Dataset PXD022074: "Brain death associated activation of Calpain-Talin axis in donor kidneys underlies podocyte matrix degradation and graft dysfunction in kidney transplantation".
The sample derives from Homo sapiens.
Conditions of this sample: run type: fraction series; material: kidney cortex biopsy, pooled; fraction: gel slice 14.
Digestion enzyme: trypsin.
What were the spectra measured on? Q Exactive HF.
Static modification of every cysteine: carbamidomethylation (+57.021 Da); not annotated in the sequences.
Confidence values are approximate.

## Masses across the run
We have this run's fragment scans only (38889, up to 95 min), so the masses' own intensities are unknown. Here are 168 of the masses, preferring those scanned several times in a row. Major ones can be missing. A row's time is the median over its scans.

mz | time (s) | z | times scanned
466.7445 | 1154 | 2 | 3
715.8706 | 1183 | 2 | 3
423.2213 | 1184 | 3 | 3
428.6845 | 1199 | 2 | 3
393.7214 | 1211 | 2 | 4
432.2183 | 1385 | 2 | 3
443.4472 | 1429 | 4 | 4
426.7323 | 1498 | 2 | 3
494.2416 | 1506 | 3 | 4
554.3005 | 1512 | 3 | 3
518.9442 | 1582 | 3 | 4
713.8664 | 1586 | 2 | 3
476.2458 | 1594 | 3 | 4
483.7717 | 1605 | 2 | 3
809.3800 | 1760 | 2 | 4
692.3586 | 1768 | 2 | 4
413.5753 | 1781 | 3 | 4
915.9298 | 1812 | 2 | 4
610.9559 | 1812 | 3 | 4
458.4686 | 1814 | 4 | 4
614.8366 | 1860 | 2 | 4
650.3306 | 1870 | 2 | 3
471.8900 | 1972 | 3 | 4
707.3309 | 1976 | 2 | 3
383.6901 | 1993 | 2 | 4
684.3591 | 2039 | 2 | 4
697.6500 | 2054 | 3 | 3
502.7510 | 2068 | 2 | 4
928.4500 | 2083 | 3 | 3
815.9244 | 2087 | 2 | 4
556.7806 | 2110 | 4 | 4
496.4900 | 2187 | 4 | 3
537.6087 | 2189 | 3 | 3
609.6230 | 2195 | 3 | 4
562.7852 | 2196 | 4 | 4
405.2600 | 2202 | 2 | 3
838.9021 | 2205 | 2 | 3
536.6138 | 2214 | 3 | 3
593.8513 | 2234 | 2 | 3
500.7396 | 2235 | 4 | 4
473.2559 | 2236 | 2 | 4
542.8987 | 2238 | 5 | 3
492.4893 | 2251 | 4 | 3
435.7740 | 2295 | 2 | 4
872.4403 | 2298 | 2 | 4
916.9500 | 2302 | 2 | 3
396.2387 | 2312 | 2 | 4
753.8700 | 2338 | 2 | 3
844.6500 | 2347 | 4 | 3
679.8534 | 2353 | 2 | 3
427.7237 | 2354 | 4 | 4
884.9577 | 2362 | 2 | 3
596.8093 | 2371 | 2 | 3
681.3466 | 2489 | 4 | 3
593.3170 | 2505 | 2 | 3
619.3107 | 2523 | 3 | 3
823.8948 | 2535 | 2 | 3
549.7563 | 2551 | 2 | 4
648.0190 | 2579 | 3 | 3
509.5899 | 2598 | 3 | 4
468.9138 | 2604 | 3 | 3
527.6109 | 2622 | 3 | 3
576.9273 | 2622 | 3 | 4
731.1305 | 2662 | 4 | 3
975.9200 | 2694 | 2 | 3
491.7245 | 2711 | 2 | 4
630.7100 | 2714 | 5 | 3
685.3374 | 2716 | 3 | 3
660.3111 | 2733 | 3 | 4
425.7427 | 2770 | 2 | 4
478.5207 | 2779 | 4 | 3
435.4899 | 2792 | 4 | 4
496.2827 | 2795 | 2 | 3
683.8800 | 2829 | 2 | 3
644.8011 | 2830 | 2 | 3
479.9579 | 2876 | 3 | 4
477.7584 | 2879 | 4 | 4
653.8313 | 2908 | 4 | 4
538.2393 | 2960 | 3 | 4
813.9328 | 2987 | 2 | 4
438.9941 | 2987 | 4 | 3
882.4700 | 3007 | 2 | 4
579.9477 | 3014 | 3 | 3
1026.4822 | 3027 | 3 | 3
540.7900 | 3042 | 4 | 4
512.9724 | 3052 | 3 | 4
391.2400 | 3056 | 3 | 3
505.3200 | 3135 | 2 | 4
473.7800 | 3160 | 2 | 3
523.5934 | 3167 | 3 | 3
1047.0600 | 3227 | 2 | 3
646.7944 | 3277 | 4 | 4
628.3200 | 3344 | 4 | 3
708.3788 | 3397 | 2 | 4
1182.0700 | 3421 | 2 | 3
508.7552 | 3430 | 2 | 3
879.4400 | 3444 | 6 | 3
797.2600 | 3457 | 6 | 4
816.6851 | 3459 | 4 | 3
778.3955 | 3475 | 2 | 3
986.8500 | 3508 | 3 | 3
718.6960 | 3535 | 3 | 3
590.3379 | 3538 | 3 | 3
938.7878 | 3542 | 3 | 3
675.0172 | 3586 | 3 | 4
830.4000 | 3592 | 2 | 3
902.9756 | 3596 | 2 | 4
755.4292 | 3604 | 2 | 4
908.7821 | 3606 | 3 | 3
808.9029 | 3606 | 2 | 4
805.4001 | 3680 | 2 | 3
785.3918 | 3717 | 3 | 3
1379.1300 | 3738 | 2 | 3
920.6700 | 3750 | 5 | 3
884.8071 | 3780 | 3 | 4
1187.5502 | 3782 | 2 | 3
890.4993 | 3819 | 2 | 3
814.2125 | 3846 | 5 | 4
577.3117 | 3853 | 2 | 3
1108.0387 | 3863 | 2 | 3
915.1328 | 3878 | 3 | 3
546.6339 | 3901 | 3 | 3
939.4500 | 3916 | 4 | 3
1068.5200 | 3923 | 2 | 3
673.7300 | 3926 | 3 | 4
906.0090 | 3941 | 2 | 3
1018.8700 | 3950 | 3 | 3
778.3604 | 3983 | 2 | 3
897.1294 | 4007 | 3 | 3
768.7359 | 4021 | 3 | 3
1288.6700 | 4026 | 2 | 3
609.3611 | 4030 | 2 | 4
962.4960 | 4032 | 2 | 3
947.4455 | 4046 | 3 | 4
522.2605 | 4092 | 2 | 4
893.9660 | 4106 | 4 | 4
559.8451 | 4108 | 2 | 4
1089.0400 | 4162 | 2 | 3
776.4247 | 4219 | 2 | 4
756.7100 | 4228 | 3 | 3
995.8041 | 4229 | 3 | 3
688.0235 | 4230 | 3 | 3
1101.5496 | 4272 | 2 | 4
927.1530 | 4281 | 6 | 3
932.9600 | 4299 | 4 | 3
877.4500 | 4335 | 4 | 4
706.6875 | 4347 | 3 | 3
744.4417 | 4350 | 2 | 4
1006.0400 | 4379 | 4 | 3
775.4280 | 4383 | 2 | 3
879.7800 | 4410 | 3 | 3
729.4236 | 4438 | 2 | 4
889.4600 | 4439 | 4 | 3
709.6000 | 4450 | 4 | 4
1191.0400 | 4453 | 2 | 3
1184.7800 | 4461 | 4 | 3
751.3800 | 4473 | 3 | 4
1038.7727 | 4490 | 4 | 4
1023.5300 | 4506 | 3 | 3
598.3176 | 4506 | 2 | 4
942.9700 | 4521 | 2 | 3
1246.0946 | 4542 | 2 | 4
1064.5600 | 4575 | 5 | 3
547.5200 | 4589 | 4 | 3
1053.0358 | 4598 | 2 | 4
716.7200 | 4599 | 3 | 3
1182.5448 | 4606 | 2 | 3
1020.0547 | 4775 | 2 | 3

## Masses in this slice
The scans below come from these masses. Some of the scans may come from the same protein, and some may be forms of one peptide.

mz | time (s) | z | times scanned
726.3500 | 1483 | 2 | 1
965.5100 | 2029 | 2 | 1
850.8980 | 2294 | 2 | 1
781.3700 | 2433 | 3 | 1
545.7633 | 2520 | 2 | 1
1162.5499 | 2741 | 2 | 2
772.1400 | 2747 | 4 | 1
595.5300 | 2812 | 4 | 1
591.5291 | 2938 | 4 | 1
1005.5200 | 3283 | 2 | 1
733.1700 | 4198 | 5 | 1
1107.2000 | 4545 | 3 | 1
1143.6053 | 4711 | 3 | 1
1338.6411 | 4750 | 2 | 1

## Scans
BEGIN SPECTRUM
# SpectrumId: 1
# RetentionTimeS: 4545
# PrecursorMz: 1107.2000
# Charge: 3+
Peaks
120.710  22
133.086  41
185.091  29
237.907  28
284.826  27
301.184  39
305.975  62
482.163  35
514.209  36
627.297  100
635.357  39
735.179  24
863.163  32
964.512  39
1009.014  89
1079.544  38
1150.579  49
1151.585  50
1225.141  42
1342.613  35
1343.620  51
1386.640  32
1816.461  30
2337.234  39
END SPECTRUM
Hits:
1. N(deam)GTTTACYFATIHTDSSLLLADITDKFGQR via the M+1 peak - 50%
2. NGTTTACYFATIHTDSSLLLADITDKFGQR via the M+2 peak - 10%
3. none of these - 40%
Protein: Guanine deaminase (GDA, Q9Y2T3), if the peptide is right
Peak labels (top candidate):
y5+ 635.357
y8+ 964.512
y9+ 1079.544
y10+ 1150.579
y18++ 1009.014
y21++ 1151.585
y22++ 1225.141
b25++ 1342.613

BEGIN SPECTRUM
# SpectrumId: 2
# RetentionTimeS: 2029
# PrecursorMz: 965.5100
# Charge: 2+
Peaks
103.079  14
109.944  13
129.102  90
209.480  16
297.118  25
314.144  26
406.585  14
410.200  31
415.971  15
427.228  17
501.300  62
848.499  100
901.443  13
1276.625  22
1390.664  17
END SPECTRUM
Hits:
1. QGQIINPSEDPHLPKEK - 90%
Protein: 2-oxoisovalerate dehydrogenase subunit alpha, mitochondrial (BCKDHA, P12694)
Peak labels:
y4+ 501.300
y7+ 848.499
b3+ 314.144
b4+ 427.228
y1-H2O+ 129.102
b3-NH3+ 297.118
b4-NH3+ 410.200

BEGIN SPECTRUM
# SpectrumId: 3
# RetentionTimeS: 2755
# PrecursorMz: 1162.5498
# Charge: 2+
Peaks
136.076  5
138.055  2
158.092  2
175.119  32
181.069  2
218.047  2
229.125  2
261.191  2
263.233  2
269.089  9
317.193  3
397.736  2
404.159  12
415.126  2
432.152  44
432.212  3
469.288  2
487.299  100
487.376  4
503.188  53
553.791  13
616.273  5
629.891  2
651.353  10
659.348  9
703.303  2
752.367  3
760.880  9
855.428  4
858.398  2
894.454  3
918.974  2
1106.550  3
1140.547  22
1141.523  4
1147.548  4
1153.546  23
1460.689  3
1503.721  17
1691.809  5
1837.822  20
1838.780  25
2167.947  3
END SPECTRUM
Hits:
1. N(-nh3)NGYAISTPTSEQYRGDGIAAR - 35%
2. NN(-nh3)GYAISTPTSEQYRGDGIAAR - 35%
3. none of these - 30%
Protein: 2-oxoisovalerate dehydrogenase subunit alpha, mitochondrial (BCKDHA, P12694), if the peptide is right
Peak labels (top candidate):
y1+ 175.119
y3+ 317.193
y5+ 487.299
y7+ 659.348
y14++ 760.880
b3+ 269.089
b4+ 432.152
b5+ 503.188
b6+ 616.273
b7+ 703.303
y1-NH3+ 158.092
y14-NH3+ 1503.721
y14-NH3++ 752.367
y16-NH3+ 1691.809
b4-NH3+ 415.126
a4+ 404.159
precursor-H2O++ 1153.546
immonium Y 136.076

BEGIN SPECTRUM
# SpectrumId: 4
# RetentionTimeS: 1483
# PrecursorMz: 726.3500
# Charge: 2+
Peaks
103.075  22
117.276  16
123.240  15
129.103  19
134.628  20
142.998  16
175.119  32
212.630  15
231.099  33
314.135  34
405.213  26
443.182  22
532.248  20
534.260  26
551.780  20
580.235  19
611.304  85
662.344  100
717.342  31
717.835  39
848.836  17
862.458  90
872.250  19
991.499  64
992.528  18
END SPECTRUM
Hits:
1. ETTEESIKETER - 99%
Protein: Guanine deaminase (GDA, Q9Y2T3)
Peak labels:
y1+ 175.119
y3+ 405.213
y4+ 534.260
y5+ 662.344
y7+ 862.458
y8+ 991.499
y10++ 611.304
b2+ 231.099
y9-H2O++ 551.780
b3-H2O+ 314.135
b4-H2O+ 443.182
precursor-H2O++ 717.342
precursor-NH3++ 717.835

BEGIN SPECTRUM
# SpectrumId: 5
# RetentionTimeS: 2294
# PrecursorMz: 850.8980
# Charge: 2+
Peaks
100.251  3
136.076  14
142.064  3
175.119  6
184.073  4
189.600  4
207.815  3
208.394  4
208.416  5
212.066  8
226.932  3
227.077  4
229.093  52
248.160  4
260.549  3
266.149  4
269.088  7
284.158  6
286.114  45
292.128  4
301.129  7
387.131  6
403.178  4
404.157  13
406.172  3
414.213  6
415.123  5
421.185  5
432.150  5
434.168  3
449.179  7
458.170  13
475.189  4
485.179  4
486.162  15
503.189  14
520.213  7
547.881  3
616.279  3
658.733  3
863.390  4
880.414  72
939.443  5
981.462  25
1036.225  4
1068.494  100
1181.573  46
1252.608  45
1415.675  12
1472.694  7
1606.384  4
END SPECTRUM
Hits:
1. NNGYAISTPTSEQYR - 99%
Protein: 2-oxoisovalerate dehydrogenase subunit alpha, mitochondrial (BCKDHA, P12694)
Peak labels:
y1+ 175.119
y7+ 880.414
y8+ 981.462
y9+ 1068.494
y10+ 1181.573
y11+ 1252.608
y12+ 1415.675
y13+ 1472.694
b2+ 229.093
b3+ 286.114
b4+ 449.179
b5+ 520.213
y7-NH3+ 863.390
b2-NH3+ 212.066
b3-NH3+ 269.088
b4-NH3+ 432.150
b5-NH3+ 503.189
a4+ 421.185
QY internal 292.128
NGYA internal 406.172
immonium Y 136.076

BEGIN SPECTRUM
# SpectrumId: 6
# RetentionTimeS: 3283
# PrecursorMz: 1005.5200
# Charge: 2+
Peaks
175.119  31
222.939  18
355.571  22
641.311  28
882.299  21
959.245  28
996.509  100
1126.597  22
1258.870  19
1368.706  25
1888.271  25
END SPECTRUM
Hits:
1. RAVAENQPFLIEAMTYR via the M+1 peak - 80%
2. none of these - 20%
Protein: 2-oxoisovalerate dehydrogenase subunit alpha, mitochondrial (BCKDHA, P12694), if the peptide is right
Peak labels:
y1+ 175.119
y5+ 641.311
y8+ 996.509
b10+ 1126.597
b12+ 1368.706

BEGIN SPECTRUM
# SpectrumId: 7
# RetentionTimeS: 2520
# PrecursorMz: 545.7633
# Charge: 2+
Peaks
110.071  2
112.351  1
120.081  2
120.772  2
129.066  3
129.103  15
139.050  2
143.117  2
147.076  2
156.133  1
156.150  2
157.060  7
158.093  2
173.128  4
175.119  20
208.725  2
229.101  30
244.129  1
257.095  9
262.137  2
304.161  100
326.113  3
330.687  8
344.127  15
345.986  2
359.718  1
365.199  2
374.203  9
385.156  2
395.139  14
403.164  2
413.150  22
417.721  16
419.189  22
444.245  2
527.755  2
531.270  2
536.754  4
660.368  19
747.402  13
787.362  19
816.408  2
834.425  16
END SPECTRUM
Hits: unassigned

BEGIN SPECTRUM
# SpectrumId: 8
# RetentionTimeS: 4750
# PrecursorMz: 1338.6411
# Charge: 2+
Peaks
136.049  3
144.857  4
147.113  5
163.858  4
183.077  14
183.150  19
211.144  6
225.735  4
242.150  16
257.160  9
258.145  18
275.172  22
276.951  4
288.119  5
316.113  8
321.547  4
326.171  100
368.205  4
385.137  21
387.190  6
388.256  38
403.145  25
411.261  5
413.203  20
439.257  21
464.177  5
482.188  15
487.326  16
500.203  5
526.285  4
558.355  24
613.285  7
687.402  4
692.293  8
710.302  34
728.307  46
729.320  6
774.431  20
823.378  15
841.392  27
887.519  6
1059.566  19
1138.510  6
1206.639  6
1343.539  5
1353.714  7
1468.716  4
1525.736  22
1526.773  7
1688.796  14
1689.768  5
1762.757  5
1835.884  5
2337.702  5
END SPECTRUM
Hits:
1. (ac)-ASDSPIDLFYGDFFGDISEAVIQK - 90%
Protein: Guanine deaminase (GDA, Q9Y2T3)
Peak labels:
y1+ 147.113
y2+ 275.172
y3+ 388.256
y4+ 487.326
y5+ 558.355
y6+ 687.402
y7+ 774.431
y8+ 887.519
y10+ 1059.566
y11+ 1206.639
y12+ 1353.714
y13+ 1468.716
y14+ 1525.736
y15+ 1688.796
y16+ 1835.884
b3+ 316.113
b4+ 403.145
b5+ 500.203
b6+ 613.285
b7+ 728.307
b8+ 841.392
y2-H2O+ 257.160
y2-NH3+ 258.145
b2-H2O+ 183.077
b4-H2O+ 385.137
b5-H2O+ 482.188
b7-H2O+ 710.302
b8-H2O+ 823.378
a3+ 288.119
PI-CO internal 183.150
PI internal 211.144
IQ internal 242.150
PID internal 326.171
SEAV internal 387.190
DSPI internal 413.203
PIDL internal 439.257

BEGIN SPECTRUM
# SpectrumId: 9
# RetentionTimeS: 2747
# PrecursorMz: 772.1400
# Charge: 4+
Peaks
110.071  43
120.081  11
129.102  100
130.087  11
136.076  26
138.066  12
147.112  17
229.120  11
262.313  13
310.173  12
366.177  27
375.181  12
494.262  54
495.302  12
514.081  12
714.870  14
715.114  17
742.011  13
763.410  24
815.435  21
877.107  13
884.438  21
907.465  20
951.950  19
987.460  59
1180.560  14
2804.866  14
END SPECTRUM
Hits:
1. DLHIQSHISENRDEVEAVKNLYPSYK via the M+1 peak - 85%
2. none of these - 15%
Protein: Guanine deaminase (GDA, Q9Y2T3)
Peak labels:
y1+ 147.112
y2+ 310.173
y4+ 494.262
y7+ 884.438
b2+ 229.120
b3+ 366.177
b16++ 951.950
b17++ 987.460
y1-H2O+ 129.102
y1-NH3+ 130.087
immonium H 110.071
immonium Y 136.076

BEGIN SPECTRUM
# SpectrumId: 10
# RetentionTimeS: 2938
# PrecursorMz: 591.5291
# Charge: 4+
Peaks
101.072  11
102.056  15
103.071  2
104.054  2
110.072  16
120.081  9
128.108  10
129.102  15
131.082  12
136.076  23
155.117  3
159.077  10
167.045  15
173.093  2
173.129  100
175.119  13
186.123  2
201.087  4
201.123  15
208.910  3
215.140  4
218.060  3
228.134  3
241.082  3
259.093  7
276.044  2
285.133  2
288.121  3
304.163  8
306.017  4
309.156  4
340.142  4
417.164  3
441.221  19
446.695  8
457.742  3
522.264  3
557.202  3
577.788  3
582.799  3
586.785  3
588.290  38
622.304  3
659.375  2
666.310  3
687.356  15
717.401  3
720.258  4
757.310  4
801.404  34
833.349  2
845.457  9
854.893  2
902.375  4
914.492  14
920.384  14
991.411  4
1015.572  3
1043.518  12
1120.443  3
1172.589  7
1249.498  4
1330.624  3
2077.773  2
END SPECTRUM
Hits:
1. TVMAHGCYLSAEELNVFHER - 99%
Protein: Guanine deaminase (GDA, Q9Y2T3)
Peak labels:
y1+ 175.119
y2+ 304.163
y3+ 441.221
y4+ 588.290
y5+ 687.356
y6+ 801.404
y7+ 914.492
y7++ 457.742
y8+ 1043.518
y8++ 522.264
y9+ 1172.589
y9++ 586.785
y10++ 622.304
y11+ 1330.624
b2+ 201.123
b7+ 757.310
b8+ 920.384
y9-H2O++ 577.788
b8-H2O+ 902.375
a2+ 173.129
SA-CO internal 131.082
SA internal 159.077
AE-CO internal 173.093
AE internal 201.087
GC internal 218.060
LN internal 228.134
EE-H2O internal 241.082
EE internal 259.093
FH internal 285.133
SAE internal 288.121
MAH internal 340.142
SAEE internal 417.164
immonium E 102.056
immonium M 104.054
immonium H 110.072
immonium F 120.081
immonium Y 136.076

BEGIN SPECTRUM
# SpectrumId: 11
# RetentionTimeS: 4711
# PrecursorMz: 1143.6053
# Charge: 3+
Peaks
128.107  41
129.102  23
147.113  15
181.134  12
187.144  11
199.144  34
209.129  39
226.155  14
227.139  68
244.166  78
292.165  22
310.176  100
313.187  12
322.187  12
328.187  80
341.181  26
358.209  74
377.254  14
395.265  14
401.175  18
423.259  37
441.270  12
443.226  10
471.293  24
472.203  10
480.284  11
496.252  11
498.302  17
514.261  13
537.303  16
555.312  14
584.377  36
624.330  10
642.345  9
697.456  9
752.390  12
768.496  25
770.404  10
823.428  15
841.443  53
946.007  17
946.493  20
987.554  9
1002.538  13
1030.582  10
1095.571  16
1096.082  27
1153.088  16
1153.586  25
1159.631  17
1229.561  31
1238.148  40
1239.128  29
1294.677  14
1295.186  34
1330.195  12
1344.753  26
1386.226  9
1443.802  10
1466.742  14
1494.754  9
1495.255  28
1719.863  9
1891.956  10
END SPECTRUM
Hits:
1. (ac)-LATLGGSQALGLDGEIGNFEVGKEFDAILINPK - 90%
Protein: Guanine deaminase (GDA, Q9Y2T3)
Peak labels:
y1+ 147.113
y2+ 244.166
y3+ 358.209
y4+ 471.293
y5+ 584.377
y6+ 697.456
y7+ 768.496
y9+ 1030.582
y10+ 1159.631
y12+ 1344.753
y13+ 1443.802
y17++ 946.007
y18++ 1002.538
y20++ 1095.571
y21++ 1153.088
y23++ 1238.148
y24++ 1294.677
y25++ 1330.195
y29++ 1494.754
b2+ 227.139
b3+ 328.187
b4+ 441.270
b6+ 555.312
b7+ 642.345
b8+ 770.404
b9+ 841.443
y1-H2O+ 129.102
y2-H2O+ 226.155
y3-NH3+ 341.181
b2-H2O+ 209.129
b3-H2O+ 310.176
b4-H2O+ 423.259
b5-H2O+ 480.284
b6-H2O+ 537.303
b7-H2O+ 624.330
b8-H2O+ 752.390
b9-H2O+ 823.428
a1+ 128.107
a2+ 199.144
QAL internal 313.187
y20++ M+1 1096.082
y21++ M+1 1153.586
y24++ M+1 1295.186
y29++ M+1 1495.255

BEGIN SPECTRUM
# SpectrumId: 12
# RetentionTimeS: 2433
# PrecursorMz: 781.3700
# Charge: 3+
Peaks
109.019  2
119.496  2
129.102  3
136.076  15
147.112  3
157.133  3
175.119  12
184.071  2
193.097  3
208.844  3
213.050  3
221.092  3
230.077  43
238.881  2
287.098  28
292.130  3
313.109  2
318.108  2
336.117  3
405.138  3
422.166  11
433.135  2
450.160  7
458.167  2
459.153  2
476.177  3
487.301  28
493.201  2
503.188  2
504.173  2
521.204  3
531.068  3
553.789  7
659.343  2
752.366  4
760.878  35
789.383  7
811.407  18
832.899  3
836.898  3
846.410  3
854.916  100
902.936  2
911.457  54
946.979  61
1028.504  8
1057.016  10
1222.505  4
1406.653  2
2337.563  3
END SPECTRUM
Hits:
1. NN(deam)GYAISTPTSEQYRGDGIAAR - 85%
2. N(deam)NGYAISTPTSEQYRGDGIAAR - 10%
Protein: 2-oxoisovalerate dehydrogenase subunit alpha, mitochondrial (BCKDHA, P12694)
Peak labels (top candidate):
y1+ 175.119
y5+ 487.301
y7+ 659.343
y10++ 553.789
y14++ 760.878
y15++ 811.407
y16++ 854.916
y17++ 911.457
y18++ 946.979
y19++ 1028.504
y20++ 1057.016
b2+ 230.077
b3+ 287.098
b4+ 450.160
b5+ 521.204
y13-NH3+ 1406.653
y14-NH3++ 752.366
y16-NH3++ 846.410
y17-NH3++ 902.936
b2-NH3+ 213.050
b4-NH3+ 433.135
b5-H2O+ 503.188
b5-NH3+ 504.173
a4+ 422.166
a5+ 493.201
GY-CO internal 193.097
GY internal 221.092
QY internal 292.130
N(deam)GY internal 336.117
immonium Y 136.076

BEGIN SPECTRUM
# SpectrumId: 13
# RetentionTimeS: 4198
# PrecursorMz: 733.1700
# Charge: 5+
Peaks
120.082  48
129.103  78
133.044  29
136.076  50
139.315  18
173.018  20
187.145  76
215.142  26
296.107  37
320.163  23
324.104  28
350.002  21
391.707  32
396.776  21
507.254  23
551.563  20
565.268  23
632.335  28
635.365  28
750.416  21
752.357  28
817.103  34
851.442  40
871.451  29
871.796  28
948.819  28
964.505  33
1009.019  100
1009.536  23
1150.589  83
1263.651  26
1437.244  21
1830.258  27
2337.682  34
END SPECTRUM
Hits:
1. TLKN(deam)GTTTACYFATIHTDSSLLLADITDKFGQR via the M+1 peak - 85%
2. none of these - 15%
Protein: Guanine deaminase (GDA, Q9Y2T3)
Peak labels:
y5+ 635.365
y7+ 851.442
y8+ 964.505
y10+ 1150.589
y11+ 1263.651
y11++ 632.335
y18++ 1009.019
y22+++ 817.103
y23+++ 871.451
b2+ 215.142
a2+ 187.145
CY-CO internal 296.107
FAT internal 320.163
CY internal 324.104
immonium F 120.082
immonium C(cam) 133.044
immonium Y 136.076

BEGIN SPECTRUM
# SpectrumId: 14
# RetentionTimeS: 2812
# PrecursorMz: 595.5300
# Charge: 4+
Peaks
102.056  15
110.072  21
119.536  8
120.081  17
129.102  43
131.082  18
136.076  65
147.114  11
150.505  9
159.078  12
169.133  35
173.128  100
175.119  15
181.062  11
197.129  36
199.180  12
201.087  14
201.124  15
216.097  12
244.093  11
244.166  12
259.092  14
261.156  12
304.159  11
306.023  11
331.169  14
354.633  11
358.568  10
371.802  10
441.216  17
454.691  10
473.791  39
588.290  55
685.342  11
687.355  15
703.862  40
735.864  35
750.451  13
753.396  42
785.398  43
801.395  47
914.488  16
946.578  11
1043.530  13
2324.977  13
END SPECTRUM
Relative to scan 10, this peptide measures about 16.00 Da heavier. The peaks in common include that scan's y1+, y2+, y3+, y4+, y5+, y6+, y7+ and y8+.
Hits:
1. TVM(ox)AHGCYLSAEELNVFHER - 90%
Protein: Guanine deaminase (GDA, Q9Y2T3)
Peak labels:
y1+ 175.119
y2+ 304.159
y3+ 441.216
y4+ 588.290
y5+ 687.355
y6+ 801.395
y7+ 914.488
y8+ 1043.530
b2+ 201.124
a2+ 173.128
SA-CO internal 131.082
SA internal 159.078
AE internal 201.087
EE internal 259.092
immonium E 102.056
immonium H 110.072
immonium F 120.081
immonium Y 136.076

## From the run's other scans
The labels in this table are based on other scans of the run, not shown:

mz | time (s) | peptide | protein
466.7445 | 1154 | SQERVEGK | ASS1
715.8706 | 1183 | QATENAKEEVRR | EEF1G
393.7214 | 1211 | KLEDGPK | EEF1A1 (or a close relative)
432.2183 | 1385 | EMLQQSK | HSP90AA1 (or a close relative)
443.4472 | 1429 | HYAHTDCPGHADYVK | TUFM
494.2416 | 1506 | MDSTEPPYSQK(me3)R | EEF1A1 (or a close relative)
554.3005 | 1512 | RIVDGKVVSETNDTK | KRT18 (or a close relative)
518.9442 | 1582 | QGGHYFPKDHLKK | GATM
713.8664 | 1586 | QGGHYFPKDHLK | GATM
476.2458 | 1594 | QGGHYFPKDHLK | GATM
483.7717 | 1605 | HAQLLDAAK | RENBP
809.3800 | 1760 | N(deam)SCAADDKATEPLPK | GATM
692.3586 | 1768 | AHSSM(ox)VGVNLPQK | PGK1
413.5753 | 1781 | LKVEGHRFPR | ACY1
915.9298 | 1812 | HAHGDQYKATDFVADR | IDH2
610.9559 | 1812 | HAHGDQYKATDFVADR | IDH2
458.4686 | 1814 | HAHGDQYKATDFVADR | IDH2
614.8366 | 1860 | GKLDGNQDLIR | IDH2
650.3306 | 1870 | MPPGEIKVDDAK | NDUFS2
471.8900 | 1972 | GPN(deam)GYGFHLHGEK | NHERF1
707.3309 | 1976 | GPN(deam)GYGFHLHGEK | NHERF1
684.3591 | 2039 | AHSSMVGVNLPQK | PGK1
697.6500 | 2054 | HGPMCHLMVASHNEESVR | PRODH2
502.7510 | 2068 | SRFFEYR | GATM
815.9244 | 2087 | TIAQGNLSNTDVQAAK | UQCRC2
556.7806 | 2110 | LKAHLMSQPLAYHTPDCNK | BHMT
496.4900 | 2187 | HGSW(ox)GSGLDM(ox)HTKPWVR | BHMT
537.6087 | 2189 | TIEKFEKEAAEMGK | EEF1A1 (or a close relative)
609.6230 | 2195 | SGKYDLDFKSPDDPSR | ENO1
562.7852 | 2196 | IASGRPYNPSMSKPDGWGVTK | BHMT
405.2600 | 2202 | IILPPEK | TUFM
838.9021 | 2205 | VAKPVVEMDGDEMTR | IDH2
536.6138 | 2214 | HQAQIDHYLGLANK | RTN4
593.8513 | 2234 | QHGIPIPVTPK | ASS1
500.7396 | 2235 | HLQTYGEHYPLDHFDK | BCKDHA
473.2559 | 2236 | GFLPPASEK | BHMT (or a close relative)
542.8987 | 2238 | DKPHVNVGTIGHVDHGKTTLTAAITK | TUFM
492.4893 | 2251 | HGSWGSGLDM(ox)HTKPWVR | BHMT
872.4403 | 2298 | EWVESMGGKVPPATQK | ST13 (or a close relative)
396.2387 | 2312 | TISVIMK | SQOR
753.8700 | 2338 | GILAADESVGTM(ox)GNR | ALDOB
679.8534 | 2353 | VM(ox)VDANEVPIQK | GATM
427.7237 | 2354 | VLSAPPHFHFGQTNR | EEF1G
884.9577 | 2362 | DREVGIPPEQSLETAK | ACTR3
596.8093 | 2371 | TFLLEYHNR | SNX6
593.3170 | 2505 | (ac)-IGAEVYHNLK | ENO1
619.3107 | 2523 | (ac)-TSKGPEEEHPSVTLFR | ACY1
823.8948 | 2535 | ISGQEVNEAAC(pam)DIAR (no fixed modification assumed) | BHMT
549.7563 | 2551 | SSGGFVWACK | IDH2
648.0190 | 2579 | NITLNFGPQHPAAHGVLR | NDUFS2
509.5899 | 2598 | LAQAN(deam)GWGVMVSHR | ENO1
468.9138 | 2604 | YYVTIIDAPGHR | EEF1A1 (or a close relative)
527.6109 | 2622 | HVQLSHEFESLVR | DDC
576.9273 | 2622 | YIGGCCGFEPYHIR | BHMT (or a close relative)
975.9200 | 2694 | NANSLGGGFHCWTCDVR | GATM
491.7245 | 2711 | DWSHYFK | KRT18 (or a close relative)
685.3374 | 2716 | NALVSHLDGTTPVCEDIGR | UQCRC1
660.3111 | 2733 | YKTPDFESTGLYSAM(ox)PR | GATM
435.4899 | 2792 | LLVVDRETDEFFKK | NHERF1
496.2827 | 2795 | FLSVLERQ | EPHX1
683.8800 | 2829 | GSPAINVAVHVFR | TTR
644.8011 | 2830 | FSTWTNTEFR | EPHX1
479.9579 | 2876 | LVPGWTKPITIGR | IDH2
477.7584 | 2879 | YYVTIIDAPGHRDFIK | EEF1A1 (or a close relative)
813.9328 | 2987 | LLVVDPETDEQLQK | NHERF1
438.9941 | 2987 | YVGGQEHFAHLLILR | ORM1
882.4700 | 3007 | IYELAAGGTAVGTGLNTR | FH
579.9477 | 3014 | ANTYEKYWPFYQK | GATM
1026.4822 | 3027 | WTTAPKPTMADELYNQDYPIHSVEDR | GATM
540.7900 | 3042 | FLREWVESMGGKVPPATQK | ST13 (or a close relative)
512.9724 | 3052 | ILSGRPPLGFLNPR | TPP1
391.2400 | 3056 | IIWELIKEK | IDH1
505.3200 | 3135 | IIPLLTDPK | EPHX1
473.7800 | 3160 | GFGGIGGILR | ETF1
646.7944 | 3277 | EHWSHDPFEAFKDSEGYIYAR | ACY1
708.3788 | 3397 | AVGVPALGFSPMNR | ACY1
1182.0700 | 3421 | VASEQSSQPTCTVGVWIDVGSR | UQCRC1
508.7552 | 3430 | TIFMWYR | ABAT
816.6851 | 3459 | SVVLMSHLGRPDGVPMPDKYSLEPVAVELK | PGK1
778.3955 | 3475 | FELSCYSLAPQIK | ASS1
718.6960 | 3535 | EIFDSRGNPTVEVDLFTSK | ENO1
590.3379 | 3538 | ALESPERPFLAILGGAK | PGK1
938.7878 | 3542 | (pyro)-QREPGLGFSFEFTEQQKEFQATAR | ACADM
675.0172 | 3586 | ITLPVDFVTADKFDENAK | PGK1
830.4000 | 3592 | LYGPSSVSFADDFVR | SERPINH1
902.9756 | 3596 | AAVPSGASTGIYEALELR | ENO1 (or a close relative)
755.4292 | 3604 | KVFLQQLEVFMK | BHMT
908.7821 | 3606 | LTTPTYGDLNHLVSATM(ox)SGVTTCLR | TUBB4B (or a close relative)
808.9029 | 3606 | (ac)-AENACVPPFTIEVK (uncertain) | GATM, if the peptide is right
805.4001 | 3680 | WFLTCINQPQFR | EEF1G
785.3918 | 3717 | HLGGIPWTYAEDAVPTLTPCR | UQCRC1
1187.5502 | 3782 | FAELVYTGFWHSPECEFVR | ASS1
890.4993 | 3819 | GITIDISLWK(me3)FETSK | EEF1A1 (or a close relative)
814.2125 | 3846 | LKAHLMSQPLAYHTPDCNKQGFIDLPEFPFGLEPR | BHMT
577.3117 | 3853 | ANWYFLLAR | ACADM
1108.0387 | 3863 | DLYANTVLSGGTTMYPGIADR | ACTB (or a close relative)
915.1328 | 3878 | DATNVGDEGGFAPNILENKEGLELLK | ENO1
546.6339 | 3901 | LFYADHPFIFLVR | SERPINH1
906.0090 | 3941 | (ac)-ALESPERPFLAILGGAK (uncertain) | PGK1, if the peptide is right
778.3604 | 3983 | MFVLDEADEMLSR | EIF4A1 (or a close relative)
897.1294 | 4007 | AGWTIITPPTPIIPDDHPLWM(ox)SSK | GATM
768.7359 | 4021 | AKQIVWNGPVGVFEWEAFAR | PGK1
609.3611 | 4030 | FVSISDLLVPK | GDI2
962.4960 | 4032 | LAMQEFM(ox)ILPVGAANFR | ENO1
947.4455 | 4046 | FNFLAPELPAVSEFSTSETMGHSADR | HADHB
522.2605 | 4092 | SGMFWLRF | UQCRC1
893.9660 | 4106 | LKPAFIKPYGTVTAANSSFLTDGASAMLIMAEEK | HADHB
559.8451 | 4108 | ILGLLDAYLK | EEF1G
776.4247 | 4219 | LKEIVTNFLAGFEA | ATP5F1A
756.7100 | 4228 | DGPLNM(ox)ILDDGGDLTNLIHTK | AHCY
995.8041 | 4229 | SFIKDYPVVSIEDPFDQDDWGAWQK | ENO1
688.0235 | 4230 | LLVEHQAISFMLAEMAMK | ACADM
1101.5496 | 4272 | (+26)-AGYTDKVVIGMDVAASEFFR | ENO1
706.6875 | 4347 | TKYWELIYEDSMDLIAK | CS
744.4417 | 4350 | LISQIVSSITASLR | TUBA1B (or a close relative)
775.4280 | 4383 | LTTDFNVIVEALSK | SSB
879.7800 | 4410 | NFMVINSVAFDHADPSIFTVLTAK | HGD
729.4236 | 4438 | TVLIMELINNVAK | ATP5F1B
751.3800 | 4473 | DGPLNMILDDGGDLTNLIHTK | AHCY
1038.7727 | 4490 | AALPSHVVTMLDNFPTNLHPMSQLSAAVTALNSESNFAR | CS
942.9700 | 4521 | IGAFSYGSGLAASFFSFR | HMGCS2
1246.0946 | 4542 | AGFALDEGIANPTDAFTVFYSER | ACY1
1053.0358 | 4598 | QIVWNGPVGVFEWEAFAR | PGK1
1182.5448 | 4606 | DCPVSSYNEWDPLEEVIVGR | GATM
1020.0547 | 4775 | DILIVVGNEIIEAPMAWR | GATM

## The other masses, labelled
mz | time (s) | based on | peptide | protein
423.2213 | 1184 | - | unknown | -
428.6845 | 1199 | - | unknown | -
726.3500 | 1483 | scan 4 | ETTEESIKETER | GDA
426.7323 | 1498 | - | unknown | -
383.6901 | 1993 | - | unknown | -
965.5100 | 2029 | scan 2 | QGQIINPSEDPHLPKEK | BCKDHA
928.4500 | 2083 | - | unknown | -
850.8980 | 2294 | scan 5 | NNGYAISTPTSEQYR | BCKDHA
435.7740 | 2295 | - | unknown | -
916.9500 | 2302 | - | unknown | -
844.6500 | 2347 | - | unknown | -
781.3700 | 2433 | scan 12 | NN(deam)GYAISTPTSEQYRGDGIAAR (site uncertain) | BCKDHA
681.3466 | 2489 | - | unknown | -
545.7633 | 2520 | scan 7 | unknown | -
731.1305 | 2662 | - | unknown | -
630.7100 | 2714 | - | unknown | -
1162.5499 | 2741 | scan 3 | N(-nh3)NGYAISTPTSEQYRGDGIAAR (only a guess) | BCKDHA, if the peptide is right
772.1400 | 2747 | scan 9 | DLHIQSHISENRDEVEAVKNLYPSYK via the M+1 peak | GDA
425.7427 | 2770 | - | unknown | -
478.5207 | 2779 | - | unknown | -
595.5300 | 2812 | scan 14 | TVM(ox)AHGCYLSAEELNVFHER | GDA
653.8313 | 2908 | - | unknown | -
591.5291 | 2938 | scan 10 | TVMAHGCYLSAEELNVFHER | GDA
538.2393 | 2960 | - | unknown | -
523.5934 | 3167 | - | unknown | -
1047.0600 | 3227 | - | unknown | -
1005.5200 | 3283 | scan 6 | RAVAENQPFLIEAMTYR via the M+1 peak (uncertain) | BCKDHA, if the peptide is right
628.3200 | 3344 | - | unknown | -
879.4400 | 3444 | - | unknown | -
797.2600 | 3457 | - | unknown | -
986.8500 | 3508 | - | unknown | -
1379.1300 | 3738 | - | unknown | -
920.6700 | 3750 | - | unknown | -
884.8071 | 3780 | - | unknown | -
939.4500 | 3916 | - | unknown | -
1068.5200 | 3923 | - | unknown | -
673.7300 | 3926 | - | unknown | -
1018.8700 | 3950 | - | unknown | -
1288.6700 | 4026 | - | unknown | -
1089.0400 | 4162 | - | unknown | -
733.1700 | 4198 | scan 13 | TLKN(deam)GTTTACYFATIHTDSSLLLADITDKFGQR via the M+1 peak | GDA
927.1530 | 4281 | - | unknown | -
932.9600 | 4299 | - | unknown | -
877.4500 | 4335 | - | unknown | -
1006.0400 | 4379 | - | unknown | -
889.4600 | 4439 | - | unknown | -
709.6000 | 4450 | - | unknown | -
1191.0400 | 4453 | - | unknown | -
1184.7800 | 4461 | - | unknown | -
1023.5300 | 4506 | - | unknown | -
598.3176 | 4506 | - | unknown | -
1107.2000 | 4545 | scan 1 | N(deam)GTTTACYFATIHTDSSLLLADITDKFGQR via the M+1 peak (uncertain) | GDA, if the peptide is right
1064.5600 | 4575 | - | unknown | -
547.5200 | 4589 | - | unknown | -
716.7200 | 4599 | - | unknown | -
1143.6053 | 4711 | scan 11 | (ac)-LATLGGSQALGLDGEIGNFEVGKEFDAILINPK | GDA
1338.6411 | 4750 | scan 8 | (ac)-ASDSPIDLFYGDFFGDISEAVIQK | GDA

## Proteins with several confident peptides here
- Scans 2, 5 and 12: 3 peptides of 2-oxoisovalerate dehydrogenase subunit alpha, mitochondrial (BCKDHA, P12694). These scans cover residues 85-101 and 266-287 of its 445 residues. Scans 3 and 6 may belong here too.
- Scans 4, 8, 9, 10, 11, 13 and 14: 6 peptides of Guanine deaminase (GDA, Q9Y2T3). These scans cover residues 131-163, 182-193, 234-259, 275-294 and 371-427 of its 454 residues. Scan 1 may belong here too.